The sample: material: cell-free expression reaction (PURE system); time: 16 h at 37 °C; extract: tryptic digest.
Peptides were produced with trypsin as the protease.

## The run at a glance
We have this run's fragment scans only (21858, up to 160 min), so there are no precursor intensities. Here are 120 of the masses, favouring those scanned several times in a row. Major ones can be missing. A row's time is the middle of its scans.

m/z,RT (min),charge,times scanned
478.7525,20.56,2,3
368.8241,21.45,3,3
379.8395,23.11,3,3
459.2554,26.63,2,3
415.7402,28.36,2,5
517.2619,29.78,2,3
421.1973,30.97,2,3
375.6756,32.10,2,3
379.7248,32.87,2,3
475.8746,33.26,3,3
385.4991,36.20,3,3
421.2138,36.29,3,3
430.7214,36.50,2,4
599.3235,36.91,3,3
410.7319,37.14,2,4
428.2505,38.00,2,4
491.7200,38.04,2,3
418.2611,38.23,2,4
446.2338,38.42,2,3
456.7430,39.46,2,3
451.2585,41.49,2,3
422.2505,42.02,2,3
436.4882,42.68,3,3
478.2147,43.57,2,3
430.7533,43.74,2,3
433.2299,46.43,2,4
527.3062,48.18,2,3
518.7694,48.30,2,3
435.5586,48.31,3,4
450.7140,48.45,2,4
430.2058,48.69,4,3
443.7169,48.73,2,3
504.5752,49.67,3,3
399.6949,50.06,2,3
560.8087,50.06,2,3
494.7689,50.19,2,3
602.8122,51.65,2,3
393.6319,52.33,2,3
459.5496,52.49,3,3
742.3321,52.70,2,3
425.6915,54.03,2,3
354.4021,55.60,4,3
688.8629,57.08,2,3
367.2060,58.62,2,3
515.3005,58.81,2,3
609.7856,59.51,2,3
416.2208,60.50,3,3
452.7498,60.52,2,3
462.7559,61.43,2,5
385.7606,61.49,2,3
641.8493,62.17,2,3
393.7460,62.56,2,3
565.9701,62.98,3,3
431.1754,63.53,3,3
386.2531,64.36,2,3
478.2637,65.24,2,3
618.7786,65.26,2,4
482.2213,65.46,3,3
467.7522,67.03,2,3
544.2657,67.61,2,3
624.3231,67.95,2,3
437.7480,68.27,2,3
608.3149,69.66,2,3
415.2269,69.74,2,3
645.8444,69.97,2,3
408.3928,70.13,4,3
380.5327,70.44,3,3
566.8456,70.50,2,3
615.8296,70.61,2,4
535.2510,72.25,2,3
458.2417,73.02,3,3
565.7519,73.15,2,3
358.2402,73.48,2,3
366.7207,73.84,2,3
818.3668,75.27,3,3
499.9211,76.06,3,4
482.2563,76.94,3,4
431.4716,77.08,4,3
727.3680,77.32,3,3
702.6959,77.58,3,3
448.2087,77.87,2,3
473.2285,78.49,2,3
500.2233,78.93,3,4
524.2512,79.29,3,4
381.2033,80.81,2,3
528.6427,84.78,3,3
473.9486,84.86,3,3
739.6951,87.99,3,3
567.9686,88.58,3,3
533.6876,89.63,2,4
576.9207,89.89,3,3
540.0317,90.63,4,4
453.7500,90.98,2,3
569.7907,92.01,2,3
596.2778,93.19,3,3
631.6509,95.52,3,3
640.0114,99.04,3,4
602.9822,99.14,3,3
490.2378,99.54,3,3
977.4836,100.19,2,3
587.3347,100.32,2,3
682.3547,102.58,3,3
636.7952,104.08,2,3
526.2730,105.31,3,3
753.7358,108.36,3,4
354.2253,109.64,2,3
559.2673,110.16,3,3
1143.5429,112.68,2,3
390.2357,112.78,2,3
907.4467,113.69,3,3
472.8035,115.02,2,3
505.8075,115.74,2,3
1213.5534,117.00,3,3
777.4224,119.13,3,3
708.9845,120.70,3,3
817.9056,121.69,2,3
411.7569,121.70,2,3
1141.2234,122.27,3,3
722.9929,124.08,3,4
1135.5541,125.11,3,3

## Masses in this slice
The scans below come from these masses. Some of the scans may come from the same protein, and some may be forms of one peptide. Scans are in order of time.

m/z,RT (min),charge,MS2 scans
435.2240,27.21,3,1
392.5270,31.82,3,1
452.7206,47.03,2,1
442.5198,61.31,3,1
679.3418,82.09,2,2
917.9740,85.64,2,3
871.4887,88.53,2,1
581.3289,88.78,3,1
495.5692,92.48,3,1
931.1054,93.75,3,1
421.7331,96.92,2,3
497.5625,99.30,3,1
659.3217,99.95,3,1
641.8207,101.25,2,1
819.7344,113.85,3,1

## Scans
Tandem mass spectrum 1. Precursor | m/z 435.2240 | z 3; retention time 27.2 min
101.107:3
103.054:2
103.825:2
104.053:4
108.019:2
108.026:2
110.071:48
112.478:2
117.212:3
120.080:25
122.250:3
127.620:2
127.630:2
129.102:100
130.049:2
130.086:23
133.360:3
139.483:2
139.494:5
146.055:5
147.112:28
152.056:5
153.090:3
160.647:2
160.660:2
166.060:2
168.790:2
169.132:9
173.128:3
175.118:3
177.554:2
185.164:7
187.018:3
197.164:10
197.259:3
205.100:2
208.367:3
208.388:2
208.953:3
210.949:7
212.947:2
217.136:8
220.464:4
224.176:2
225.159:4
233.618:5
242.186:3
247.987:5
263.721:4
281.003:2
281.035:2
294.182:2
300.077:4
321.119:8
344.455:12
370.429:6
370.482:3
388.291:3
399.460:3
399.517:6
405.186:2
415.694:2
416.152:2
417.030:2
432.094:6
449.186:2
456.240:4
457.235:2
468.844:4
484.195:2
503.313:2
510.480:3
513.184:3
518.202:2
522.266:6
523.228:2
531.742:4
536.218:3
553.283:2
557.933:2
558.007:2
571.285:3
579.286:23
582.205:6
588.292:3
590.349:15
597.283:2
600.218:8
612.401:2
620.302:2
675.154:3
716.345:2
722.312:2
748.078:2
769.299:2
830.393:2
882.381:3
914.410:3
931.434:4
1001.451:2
Assignments: 101.107 = a1 | 104.053 = imm(M) | 110.071 = imm(H) | 120.080 = imm(F) | 129.102 = y1-H2O | 130.086 = y1-NH3 | 147.112 = y1 | 224.176 = b2-H2O | 225.159 = b2-NH3 | 242.186 = b2 | 294.182 = y2 | 415.694 = y8++ | 484.195 = internal MTNH | 522.266 = y5 | 523.228 = y10-NH3++ | 531.742 = y10++ | 571.285 = b5-NH3 | 579.286 = y6 | 588.292 = y11++ | 716.345 = y7 | 830.393 = y8 | 914.410 = y9-NH3 | 931.434 = y9
Peptide candidates:
- KLMTNHGGGNFK | 99%
From: Histidine--tRNA ligase (hisS, P60908, Escherichia coli)

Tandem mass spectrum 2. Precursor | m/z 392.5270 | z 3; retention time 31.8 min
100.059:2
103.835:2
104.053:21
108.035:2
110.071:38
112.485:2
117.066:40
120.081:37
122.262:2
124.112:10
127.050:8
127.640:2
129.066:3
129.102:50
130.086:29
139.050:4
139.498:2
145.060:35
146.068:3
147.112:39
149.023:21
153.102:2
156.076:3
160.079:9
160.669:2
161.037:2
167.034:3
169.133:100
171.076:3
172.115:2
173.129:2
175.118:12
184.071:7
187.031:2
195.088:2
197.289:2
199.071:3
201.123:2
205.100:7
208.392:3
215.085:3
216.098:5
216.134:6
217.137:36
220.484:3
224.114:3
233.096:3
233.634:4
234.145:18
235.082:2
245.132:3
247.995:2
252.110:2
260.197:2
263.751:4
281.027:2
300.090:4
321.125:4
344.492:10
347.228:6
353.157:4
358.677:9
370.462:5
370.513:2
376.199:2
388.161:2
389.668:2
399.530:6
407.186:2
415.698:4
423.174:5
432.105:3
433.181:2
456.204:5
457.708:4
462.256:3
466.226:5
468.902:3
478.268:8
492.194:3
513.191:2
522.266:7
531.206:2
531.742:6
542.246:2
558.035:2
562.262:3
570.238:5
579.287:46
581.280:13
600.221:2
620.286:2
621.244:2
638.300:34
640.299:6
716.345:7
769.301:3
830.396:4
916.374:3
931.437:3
Relative to scan 1, the neutral mass is about 128.09 Da lighter. Shared peaks include scan 1's y1, y5, y6, y7, y8, y8++, y9 and y10++.
Assignments: 104.053 = imm(M) | 110.071 = imm(H) | 120.081 = imm(F) | 129.102 = y1-H2O | 130.086 = y1-NH3 | 147.112 = y1 | 217.137 = a2 | 245.132 = b2 | 252.110 = internal HGG | 353.157 = internal TNH | 358.677 = y7++ | 407.186 = y8-NH3++ | 415.698 = y8++ | 433.181 = b9-NH3++ | 457.708 = y9-NH3++ | 466.226 = y9++ | 522.266 = y5 | 531.742 = y10++ | 562.262 = y6-NH3 | 579.287 = y6 | 716.345 = y7 | 830.396 = y8 | 931.437 = y9
Peptide candidates:
- LMTNHGGGNFK | 99%
From: Histidine--tRNA ligase (hisS, P60908, Escherichia coli)

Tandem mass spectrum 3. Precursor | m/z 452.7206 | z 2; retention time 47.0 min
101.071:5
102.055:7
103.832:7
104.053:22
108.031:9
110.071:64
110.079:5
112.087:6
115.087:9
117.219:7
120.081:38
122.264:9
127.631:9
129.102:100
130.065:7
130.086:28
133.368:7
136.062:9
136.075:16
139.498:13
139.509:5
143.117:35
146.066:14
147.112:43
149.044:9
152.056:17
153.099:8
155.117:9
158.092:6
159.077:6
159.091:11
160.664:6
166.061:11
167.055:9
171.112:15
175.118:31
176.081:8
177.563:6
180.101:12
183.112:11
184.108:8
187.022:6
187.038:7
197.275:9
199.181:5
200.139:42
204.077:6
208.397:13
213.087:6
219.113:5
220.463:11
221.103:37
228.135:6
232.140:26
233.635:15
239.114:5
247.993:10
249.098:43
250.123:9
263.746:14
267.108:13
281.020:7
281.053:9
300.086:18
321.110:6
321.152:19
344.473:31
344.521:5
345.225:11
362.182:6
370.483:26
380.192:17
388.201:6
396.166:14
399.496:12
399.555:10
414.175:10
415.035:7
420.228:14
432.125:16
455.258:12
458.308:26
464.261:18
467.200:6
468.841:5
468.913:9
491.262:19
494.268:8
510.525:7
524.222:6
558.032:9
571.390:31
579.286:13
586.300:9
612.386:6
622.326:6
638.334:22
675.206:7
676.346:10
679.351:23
Assignments: 102.055 = a1 | 110.071 = imm(H) | 120.081 = imm(F) | 129.102 = y1-H2O | 130.086 = y1-NH3 | 147.112 = y1 | 239.114 = a2 | 249.098 = b2-H2O | 250.123 = y2 | 267.108 = b2 | 388.201 = y7++ | 396.166 = b3-H2O | 414.175 = b3 | 420.228 = y4 | 467.200 = b4-H2O | 491.262 = y5 | 524.222 = b5-H2O | 638.334 = y6
Peptide candidates:
- EHFAGLCK | 99%
From: Histidine--tRNA ligase (hisS, P60908, Escherichia coli)

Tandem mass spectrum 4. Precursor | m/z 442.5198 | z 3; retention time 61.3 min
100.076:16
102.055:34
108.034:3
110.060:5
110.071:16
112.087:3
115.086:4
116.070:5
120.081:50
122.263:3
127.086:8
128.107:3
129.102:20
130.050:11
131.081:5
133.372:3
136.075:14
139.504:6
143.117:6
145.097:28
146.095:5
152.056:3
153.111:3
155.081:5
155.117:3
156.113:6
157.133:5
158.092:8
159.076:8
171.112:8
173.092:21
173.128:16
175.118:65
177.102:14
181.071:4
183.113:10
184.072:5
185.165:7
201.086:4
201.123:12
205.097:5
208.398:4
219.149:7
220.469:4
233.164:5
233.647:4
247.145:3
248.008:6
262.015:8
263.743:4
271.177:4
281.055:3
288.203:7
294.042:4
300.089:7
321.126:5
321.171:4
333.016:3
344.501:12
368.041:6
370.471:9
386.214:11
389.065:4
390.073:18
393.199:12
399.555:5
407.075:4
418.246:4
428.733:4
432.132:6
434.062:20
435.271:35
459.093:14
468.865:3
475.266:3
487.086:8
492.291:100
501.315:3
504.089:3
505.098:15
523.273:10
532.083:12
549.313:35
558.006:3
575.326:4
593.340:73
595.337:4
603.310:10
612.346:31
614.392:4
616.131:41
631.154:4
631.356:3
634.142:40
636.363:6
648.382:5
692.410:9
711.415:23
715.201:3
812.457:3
Assignments: 102.055 = imm(E) | 110.071 = imm(H) | 112.087 = imm(R-NH3) | 120.081 = imm(F) | 131.081 = internal TG-CO | 158.092 = y1-NH3 | 159.076 = internal TG | 173.092 = internal AE-CO | 173.128 = internal VT-CO | 175.118 = y1 | 177.102 = internal GF-CO | 183.113 = internal VT-H2O | 201.086 = internal AE | 201.123 = internal VT | 205.097 = internal GF | 271.177 = y2-NH3 | 288.203 = y2 | 418.246 = y3-NH3 | 434.062 = b3 | 435.271 = y3 | 475.266 = y4-NH3 | 487.086 = b4-H2O | 492.291 = y4 | 505.098 = b4 | 575.326 = y5-H2O | 593.340 = y5 | 616.131 = b5-H2O | 634.142 = b5 | 692.410 = y6 | 715.201 = b6-H2O
Peptide candidates:
- EHNAEVTGFIR with an iron(III) ion in place of three protons (+52.911 Da); the site is not settled | 90%
From: Elongation factor Ts (tsf, P0A6P3, Escherichia coli)

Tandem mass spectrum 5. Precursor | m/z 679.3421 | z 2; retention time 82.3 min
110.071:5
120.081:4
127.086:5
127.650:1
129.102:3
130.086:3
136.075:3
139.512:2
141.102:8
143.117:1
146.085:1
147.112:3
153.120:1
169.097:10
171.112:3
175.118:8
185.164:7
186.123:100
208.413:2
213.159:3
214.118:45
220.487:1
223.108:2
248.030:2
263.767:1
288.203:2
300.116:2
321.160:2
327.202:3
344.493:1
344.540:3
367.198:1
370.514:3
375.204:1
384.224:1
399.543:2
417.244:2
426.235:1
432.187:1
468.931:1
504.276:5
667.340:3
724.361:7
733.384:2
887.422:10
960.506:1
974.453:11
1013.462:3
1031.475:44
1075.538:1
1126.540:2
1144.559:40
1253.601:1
Assignments: 136.075 = imm(Y) | 143.117 = internal LG-CO | 171.112 = internal LG | 175.118 = y1 | 185.164 = internal VL-CO | 186.123 = a2 | 213.159 = internal VL | 214.118 = b2 | 288.203 = y2 | 327.202 = b3 | 367.198 = b4-NH3 | 384.224 = b4 | 417.244 = y3 | 504.276 = y4 | 667.340 = y5 | 724.361 = y6 | 887.422 = y7 | 974.453 = y8 | 1013.462 = y9-H2O | 1031.475 = y9 | 1126.540 = y10-H2O | 1144.559 = y10
Peptide candidates:
- NVLGSYGYSEIR | 99%
From: Histidine--tRNA ligase (hisS, P60908, Escherichia coli)

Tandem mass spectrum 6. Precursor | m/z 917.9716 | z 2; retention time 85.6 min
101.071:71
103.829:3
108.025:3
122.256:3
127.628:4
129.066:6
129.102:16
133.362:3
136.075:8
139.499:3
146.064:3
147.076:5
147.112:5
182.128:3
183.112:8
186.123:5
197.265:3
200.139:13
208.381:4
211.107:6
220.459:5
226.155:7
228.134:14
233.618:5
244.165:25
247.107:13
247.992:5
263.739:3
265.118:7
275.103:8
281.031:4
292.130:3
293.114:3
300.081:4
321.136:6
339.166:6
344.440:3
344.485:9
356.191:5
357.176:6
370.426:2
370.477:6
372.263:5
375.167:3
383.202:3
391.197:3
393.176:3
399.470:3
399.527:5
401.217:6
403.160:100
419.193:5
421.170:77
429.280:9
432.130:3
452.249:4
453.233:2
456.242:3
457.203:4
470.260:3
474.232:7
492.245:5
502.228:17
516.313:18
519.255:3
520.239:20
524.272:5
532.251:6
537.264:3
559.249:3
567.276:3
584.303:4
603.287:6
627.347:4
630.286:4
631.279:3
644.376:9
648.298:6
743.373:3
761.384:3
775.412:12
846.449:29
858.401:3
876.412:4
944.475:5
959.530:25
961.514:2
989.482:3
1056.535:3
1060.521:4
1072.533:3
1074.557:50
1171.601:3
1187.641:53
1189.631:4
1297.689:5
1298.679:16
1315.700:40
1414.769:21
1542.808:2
Assignments: 101.071 = imm(Q) | 129.102 = y1-H2O | 136.075 = imm(Y) | 147.112 = y1 | 186.123 = internal GK | 200.139 = internal QV-CO | 226.155 = y2-H2O | 228.134 = internal QV | 244.165 = y2 | 265.118 = a2 | 275.103 = b2-H2O | 292.130 = internal YQ | 293.114 = b2 | 356.191 = internal QVQ | 357.176 = internal QLD | 372.263 = y3 | 391.197 = internal YQV | 393.176 = a3 | 403.160 = b3-H2O | 421.170 = b3 | 429.280 = y4 | 456.242 = internal VQLD | 470.260 = internal QLDI | 492.245 = a4 | 502.228 = b4-H2O | 516.313 = y5 | 519.255 = internal YQVQ | 520.239 = b4 | 627.347 = y6-NH3 | 630.286 = b5-H2O | 631.279 = b5-NH3 | 644.376 = y6 | 648.298 = b5 | 743.373 = b6-H2O | 761.384 = b6 | 775.412 = y7 | 846.449 = y8 | 858.401 = b7-H2O | 876.412 = b7 | 959.530 = y9 | 989.482 = b8 | 1056.535 = y10-H2O | 1060.521 = b9 | 1074.557 = y10 | 1187.641 = y11 | 1297.689 = y12-H2O | 1298.679 = y12-NH3 | 1315.700 = y12 | 1414.769 = y13 | 1542.808 = y14
Peptide candidates:
- EYQVQLDIAMQSGKPK | 99%
From: Elongation factor Ts (tsf, P0A6P3, Escherichia coli)

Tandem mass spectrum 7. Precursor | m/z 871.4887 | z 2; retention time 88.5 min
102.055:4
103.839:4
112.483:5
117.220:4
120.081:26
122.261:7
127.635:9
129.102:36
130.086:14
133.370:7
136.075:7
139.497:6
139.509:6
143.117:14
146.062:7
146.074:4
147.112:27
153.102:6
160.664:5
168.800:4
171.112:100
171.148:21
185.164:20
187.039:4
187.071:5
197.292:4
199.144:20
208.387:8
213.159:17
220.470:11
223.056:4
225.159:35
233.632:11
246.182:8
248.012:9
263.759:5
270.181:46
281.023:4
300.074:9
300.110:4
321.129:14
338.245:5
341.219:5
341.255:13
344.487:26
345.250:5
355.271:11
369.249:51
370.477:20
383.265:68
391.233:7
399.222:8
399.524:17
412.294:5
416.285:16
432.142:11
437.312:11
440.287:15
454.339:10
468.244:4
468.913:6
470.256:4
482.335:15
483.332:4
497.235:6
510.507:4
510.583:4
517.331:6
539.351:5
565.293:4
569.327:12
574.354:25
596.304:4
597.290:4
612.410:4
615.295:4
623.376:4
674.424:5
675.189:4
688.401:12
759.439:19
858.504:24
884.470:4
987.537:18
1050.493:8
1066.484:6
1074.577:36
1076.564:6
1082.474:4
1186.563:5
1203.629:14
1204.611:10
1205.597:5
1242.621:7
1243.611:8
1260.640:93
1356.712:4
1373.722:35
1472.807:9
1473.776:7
Assignments: 102.055 = imm(E) | 129.102 = y1-H2O | 130.086 = y1-NH3 | 143.117 = a2 | 147.112 = y1 | 153.102 = b2-H2O | 171.112 = b2 | 171.148 = internal VV-CO | 185.164 = internal VL-CO | 187.071 = internal GE | 199.144 = internal VV | 213.159 = internal VL | 246.182 = y2 | 270.181 = b3 | 341.255 = a4 | 345.250 = y3 | 369.249 = b4 | 383.265 = internal AVVL | 399.222 = internal VLGE | 416.285 = y4 | 454.339 = a5 | 482.335 = b5 | 517.331 = y5 | 539.351 = b6 | 574.354 = y6 | 688.401 = y7 | 759.439 = y8 | 858.504 = y9 | 884.470 = b9 | 987.537 = y10 | 1074.577 = y11 | 1203.629 = y12 | 1242.621 = y13-H2O | 1243.611 = y13-NH3 | 1260.640 = y13 | 1356.712 = y14-NH3 | 1373.722 = y14 | 1472.807 = y15
Peptide candidates:
- VAVVLGESEVANGTAVVK | 99%
From: Histidine--tRNA ligase (hisS, P60908, Escherichia coli)

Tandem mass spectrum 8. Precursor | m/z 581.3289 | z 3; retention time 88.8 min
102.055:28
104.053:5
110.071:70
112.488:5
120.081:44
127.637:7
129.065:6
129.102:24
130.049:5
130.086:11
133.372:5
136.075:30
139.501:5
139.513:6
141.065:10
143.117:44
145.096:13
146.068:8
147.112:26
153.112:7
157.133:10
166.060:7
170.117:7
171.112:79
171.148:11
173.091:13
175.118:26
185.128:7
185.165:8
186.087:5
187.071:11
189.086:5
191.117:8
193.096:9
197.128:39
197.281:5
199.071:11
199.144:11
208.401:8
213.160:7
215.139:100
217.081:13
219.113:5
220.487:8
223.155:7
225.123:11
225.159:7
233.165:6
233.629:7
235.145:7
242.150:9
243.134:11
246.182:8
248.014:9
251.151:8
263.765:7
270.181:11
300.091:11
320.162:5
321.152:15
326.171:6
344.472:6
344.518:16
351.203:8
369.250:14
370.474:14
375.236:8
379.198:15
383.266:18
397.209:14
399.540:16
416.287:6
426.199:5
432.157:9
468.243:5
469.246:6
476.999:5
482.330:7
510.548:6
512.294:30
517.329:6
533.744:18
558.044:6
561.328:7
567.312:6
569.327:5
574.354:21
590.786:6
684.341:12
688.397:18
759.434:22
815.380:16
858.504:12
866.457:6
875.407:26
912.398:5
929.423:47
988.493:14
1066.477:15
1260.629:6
The same neutral mass as scan 7, at another charge and at about the same time. The peaks in common include that scan's y2, y4, y5, y6, y7, y8, y9 and y13.
Assignments: 102.055 = imm(E) | 129.102 = y1-H2O | 130.086 = y1-NH3 | 143.117 = a2 | 147.112 = y1 | 171.112 = b2 | 246.182 = y2 | 270.181 = b3 | 369.250 = b4 | 383.266 = internal AVVL | 416.287 = y4 | 482.330 = b5 | 517.329 = y5 | 574.354 = y6 | 688.397 = y7 | 759.434 = y8 | 858.504 = y9 | 866.457 = b9-H2O | 1260.629 = y13
Peptide candidates:
- VAVVLGESEVANGTAVVK | 99%
From: Histidine--tRNA ligase (hisS, P60908, Escherichia coli)
Likely co-fragmented peptide: ELTAFLHNMGDHVTR, charge 3, m/z 580.96; its peaks: 175.118 = y1 | 243.134 = b2 | 375.236 = y3 | 512.294 = y4 | 684.341 = y6 | 815.380 = y7 | 929.423 = y8 | 1066.477 = y9

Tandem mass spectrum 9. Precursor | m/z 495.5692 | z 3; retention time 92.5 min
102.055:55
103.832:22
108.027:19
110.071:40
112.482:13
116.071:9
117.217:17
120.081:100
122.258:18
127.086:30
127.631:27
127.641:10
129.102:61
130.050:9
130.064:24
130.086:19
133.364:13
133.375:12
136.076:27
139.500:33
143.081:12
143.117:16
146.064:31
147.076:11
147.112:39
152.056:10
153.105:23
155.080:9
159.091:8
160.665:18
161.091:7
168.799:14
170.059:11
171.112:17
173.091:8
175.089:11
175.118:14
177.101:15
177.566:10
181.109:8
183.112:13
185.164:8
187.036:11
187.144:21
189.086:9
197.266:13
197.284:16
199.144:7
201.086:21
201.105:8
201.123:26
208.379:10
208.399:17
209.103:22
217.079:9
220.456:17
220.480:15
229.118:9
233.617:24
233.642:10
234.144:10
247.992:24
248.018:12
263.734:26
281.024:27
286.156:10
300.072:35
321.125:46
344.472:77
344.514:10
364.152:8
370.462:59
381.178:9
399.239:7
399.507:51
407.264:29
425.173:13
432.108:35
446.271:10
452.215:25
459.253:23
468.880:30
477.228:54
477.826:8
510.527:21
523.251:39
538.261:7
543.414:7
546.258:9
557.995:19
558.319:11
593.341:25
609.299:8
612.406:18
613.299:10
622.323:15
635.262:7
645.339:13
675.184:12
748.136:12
Assignments: 102.055 = imm(E) | 120.081 = imm(F) | 129.102 = y1-H2O | 130.086 = y1-NH3 | 147.112 = y1 | 201.123 = a2 | 229.118 = b2 | 234.144 = y2 | 364.152 = y3-NH3 | 381.178 = y3 | 452.215 = y4 | 459.253 = y5-CH4SO | 523.251 = y5 | 558.319 = y6-CH4SO | 622.323 = y6
Peptide candidates:
- VETDFAAEVAAM(+15.99)SK | 90%
From: Elongation factor Ts (tsf, P0A6P3, Escherichia coli)

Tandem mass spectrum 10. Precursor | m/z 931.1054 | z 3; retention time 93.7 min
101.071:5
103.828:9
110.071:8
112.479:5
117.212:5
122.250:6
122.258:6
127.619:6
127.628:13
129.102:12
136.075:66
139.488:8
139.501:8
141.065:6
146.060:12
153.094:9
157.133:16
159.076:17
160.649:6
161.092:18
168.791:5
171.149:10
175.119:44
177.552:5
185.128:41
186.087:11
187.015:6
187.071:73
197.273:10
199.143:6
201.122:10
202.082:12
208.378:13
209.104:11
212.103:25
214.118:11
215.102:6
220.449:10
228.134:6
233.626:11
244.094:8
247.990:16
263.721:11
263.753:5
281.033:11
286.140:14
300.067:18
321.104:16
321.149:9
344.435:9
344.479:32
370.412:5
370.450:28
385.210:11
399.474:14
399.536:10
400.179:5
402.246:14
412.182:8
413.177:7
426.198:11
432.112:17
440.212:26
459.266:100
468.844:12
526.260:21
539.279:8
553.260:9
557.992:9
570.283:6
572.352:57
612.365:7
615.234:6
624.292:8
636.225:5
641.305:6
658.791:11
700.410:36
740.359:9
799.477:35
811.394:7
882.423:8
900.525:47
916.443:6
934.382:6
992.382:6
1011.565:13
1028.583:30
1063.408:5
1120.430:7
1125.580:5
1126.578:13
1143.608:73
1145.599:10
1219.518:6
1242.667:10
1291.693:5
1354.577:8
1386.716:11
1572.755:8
Assignments: 101.071 = imm(Q) | 159.076 = a2 | 171.149 = internal VV-CO | 175.119 = y1 | 186.087 = internal NA | 187.071 = b2 | 199.143 = internal VV | 201.122 = internal TV | 214.118 = internal VN | 215.102 = internal VD | 228.134 = internal VQ | 244.094 = internal DQ | 286.140 = b3 | 385.210 = b4 | 402.246 = y3 | 459.266 = y4 | 553.260 = b6-NH3 | 570.283 = b6 | 572.352 = y5 | 624.292 = b7-NH3 | 700.410 = y6 | 799.477 = y7 | 900.525 = y8 | 1011.565 = y9-NH3 | 1028.583 = y9 | 1120.430 = b9 | 1126.578 = y10-NH3 | 1143.608 = y10 | 1219.518 = b10 | 1242.667 = y11 | 1386.716 = y13
Peptide candidates:
- GEVVNAAC(+305.07)AVDAGSVDQTVQLGQVR | 85%
From: Type-1 fimbrial protein, A chain (fimA, P04128, Escherichia coli)

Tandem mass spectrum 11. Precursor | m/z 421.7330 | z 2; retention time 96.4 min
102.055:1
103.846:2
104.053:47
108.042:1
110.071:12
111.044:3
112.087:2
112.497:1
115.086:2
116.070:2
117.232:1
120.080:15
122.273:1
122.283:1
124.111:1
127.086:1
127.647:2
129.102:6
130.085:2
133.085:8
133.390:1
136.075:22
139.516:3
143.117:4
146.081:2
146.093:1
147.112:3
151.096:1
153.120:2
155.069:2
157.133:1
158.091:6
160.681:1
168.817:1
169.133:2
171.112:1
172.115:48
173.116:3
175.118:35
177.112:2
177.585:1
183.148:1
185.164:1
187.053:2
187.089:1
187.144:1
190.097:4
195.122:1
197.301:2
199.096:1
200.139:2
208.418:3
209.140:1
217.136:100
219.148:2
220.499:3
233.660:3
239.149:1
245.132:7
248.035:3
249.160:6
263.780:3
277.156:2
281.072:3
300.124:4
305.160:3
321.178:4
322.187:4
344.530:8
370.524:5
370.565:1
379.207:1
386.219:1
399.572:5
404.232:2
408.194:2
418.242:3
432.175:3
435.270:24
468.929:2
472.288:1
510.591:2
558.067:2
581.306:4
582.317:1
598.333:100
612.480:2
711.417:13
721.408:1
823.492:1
Assignments: 104.053 = imm(M) | 110.071 = imm(H) | 129.102 = y1-H2O | 130.085 = y1-NH3 | 147.112 = y1 | 322.187 = b3 | 386.219 = y6++ | 408.194 = y3 | 435.270 = b4 | 582.317 = b5
Peptide candidates:
- AHLLM(+15.99)NK | 90%
From: Alpha/beta hydrolase (FY207_02485, A0A643CML5, Anaplasma marginale)

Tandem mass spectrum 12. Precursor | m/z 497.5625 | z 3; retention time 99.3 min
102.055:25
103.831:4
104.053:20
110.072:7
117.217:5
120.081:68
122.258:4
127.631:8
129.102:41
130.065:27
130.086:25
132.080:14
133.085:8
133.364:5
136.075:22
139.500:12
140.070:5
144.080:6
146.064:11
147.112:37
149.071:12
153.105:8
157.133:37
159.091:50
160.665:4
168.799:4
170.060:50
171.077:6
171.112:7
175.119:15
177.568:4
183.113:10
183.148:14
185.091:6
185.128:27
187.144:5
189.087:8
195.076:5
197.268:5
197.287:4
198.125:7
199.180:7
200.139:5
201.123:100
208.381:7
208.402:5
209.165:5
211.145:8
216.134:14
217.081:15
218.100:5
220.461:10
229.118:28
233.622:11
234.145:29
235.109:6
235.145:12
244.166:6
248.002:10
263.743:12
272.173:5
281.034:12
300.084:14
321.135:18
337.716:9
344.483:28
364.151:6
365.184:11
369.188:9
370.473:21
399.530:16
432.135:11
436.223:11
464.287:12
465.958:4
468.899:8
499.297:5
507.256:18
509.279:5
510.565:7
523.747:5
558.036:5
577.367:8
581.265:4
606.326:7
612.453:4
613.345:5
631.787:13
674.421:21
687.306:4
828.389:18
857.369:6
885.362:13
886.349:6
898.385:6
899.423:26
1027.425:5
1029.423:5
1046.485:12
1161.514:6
Against scan 9, the neutral mass is about 5.98 Da heavier. Recurring here: scan 9's b2, y1 and y2.
Assignments: 102.055 = imm(E) | 104.053 = imm(M) | 120.081 = imm(F) | 129.102 = y1-H2O | 130.086 = y1-NH3 | 147.112 = y1 | 201.123 = a2 | 216.134 = y2-H2O | 229.118 = b2 | 234.145 = y2 | 364.151 = internal TDF | 365.184 = y3 | 436.223 = y4 | 507.256 = y5 | 523.747 = y10++ | 581.265 = y11++ | 606.326 = y6 | 631.787 = y12++ | 687.306 = y13-H2O++ | 828.389 = y8 | 885.362 = b8 | 899.423 = y9 | 1046.485 = y10 | 1161.514 = y11
Peptide candidates:
- VETDFAAEVAAMSK, carrying a sodium ion in place of a proton (+21.982 Da) at an undetermined site | 90%
From: Elongation factor Ts (tsf, P0A6P3, Escherichia coli)

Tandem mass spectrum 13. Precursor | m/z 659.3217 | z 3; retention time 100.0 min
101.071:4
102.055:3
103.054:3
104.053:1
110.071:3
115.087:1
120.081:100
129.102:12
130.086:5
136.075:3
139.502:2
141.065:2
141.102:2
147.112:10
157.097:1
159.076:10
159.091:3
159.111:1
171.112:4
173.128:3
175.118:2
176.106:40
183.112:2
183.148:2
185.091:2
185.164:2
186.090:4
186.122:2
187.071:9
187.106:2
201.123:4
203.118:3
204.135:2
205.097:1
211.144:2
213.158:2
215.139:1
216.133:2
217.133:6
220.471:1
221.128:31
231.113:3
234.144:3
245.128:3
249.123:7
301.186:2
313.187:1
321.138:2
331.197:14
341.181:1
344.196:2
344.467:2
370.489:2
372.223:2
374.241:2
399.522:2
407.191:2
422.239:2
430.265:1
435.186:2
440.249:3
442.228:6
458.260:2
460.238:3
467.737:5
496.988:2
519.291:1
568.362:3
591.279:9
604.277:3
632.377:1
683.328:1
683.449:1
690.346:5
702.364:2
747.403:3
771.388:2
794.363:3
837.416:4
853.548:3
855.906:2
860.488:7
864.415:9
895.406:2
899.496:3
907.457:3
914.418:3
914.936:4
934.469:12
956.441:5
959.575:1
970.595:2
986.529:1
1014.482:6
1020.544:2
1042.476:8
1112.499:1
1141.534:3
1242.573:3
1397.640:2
Assignments: none made
Peptide candidates: no reliable match

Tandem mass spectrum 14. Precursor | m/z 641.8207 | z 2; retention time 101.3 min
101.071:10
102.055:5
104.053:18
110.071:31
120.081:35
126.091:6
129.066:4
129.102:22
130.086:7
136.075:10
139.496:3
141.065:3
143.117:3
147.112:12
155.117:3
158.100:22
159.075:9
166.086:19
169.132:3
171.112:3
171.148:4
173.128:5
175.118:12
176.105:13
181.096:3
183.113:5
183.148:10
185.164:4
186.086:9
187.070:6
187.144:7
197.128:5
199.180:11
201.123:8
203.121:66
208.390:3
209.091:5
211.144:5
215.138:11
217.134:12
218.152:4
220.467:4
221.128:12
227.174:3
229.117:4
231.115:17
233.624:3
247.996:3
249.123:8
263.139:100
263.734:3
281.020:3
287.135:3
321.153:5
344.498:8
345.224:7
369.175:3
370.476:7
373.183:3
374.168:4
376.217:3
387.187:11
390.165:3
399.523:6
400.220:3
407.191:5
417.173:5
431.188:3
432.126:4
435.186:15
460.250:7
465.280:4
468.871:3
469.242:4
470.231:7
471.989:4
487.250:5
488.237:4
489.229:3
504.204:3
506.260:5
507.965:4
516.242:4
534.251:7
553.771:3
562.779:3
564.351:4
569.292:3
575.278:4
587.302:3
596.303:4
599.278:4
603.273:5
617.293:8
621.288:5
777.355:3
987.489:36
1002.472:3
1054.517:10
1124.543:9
Assignments: 101.071 = imm(Q) | 102.055 = imm(E) | 120.081 = imm(F) | 166.086 = y1 | 221.128 = a2 | 231.115 = b2-H2O | 249.123 = b2 | 263.139 = y2 | 287.135 = internal TGQ | 374.168 = y3-NH3 | 387.187 = internal TGEV | 400.220 = internal LTGQ | 407.191 = a4 | 417.173 = b4-H2O | 431.188 = y4-NH3 | 435.186 = b4 | 506.260 = a5 | 516.242 = b5-H2O | 534.251 = b5 | 603.273 = b6-H2O | 621.288 = b6
Peptide candidates:
- FTGEVSLTGQPF | 99%
From: Elongation factor Ts (tsf, P0A6P3, Escherichia coli)

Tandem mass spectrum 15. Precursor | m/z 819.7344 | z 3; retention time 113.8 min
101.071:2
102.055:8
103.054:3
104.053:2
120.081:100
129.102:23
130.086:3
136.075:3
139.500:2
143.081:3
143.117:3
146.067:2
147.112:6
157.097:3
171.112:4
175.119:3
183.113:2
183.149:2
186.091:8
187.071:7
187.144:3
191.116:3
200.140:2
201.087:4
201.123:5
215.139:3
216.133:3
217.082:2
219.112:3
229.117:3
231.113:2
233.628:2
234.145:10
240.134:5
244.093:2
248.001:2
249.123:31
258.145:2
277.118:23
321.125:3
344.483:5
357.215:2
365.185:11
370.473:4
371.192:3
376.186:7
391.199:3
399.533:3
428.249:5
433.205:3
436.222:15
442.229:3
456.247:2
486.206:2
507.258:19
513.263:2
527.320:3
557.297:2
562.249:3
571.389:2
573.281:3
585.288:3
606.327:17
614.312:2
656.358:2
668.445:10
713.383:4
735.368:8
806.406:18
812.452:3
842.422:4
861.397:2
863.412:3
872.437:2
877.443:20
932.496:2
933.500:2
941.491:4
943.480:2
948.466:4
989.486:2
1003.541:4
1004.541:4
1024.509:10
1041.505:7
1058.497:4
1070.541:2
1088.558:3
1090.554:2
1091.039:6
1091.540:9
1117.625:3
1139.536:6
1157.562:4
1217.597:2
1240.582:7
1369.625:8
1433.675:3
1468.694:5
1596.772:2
Compared with scan 12, the neutral mass is about 966.52 Da heavier. Shared peaks include that scan's y1, y2, y3, y4, y5 and y6.
Assignments: 102.055 = imm(E) | 104.053 = imm(M) | 120.081 = imm(F) | 129.102 = y1-H2O | 130.086 = y1-NH3 | 143.081 = internal AA | 143.117 = internal GI-CO | 147.112 = y1 | 157.097 = internal VG | 171.112 = internal GI | 187.071 = internal GE | 191.116 = internal FA-CO | 201.087 = internal AE | 201.123 = internal EV-CO | 216.133 = y2-H2O | 217.082 = internal TD | 219.112 = internal FA | 229.117 = internal EV | 234.145 = y2 | 240.134 = internal EK-H2O | 244.093 = internal GEG | 249.123 = a2 | 258.145 = internal EK | 277.118 = b2 | 357.215 = internal EKV | 365.185 = y3 | 371.192 = internal AAEV | 376.186 = b3 | 428.249 = internal GIEK | 433.205 = b4 | 436.222 = y4 | 507.258 = y5 | 562.249 = b5 | 606.327 = y6 | 735.368 = y7 | 806.406 = y8 | 861.397 = b8 | 863.412 = y16++ | 877.443 = y9 | 948.466 = y18++ | 989.486 = b9 | 1024.509 = y10 | 1041.505 = y20++ | 1070.541 = b10-H2O | 1088.558 = b10 | 1091.039 = y21++ | 1091.540 = y21++ iso1 | 1139.536 = y11 | 1217.597 = b11 | 1240.582 = y12 | 1369.625 = y13 | 1433.675 = b13 | 1468.694 = y14
Peptide candidates:
- FEVGEGIEKVETDFAAEVAAMSK | 99%
From: Elongation factor Ts (tsf, P0A6P3, Escherichia coli)

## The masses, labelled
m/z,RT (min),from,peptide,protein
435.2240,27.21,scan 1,KLMTNHGGGNFK,hisS
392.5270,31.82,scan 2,LMTNHGGGNFK,hisS
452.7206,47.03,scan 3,EHFAGLCK,hisS
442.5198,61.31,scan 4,EHNAEVTGFIR with an iron(III) ion in place of three protons (+52.911 Da) (unlocalised),tsf
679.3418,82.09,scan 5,NVLGSYGYSEIR,hisS
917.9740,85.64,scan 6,EYQVQLDIAMQSGKPK,tsf
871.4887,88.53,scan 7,VAVVLGESEVANGTAVVK,hisS
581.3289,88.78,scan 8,VAVVLGESEVANGTAVVK,hisS
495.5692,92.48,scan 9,VETDFAAEVAAM(+15.99)SK,tsf
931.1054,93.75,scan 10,GEVVNAAC(+305.07)AVDAGSVDQTVQLGQVR,fimA
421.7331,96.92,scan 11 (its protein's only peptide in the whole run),AHLLM(+15.99)NK,Alpha/beta hydrolase (A0A643CML5) (rests on one peptide)
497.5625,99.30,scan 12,"VETDFAAEVAAMSK and a sodium ion in place of a proton (+21.982 Da), position not fixed by the fragments",tsf
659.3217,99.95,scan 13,unknown,-
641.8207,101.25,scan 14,FTGEVSLTGQPF,tsf
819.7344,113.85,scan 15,FEVGEGIEKVETDFAAEVAAMSK,tsf

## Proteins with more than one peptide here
- Scans 1, 2, 3, 5, 7 and 8: 5 peptides of Histidine--tRNA ligase (hisS, P60908, Escherichia coli). These scans cover residues 31-42, 235-242, 359-370 and 383-400 of its 424 residues.
- Scans 4, 6, 9, 12, 14 and 15: 5 peptides of Elongation factor Ts (tsf, P0A6P3, Escherichia coli). These scans cover residues 194-209, 223-234 and 248-281 of its 283 residues.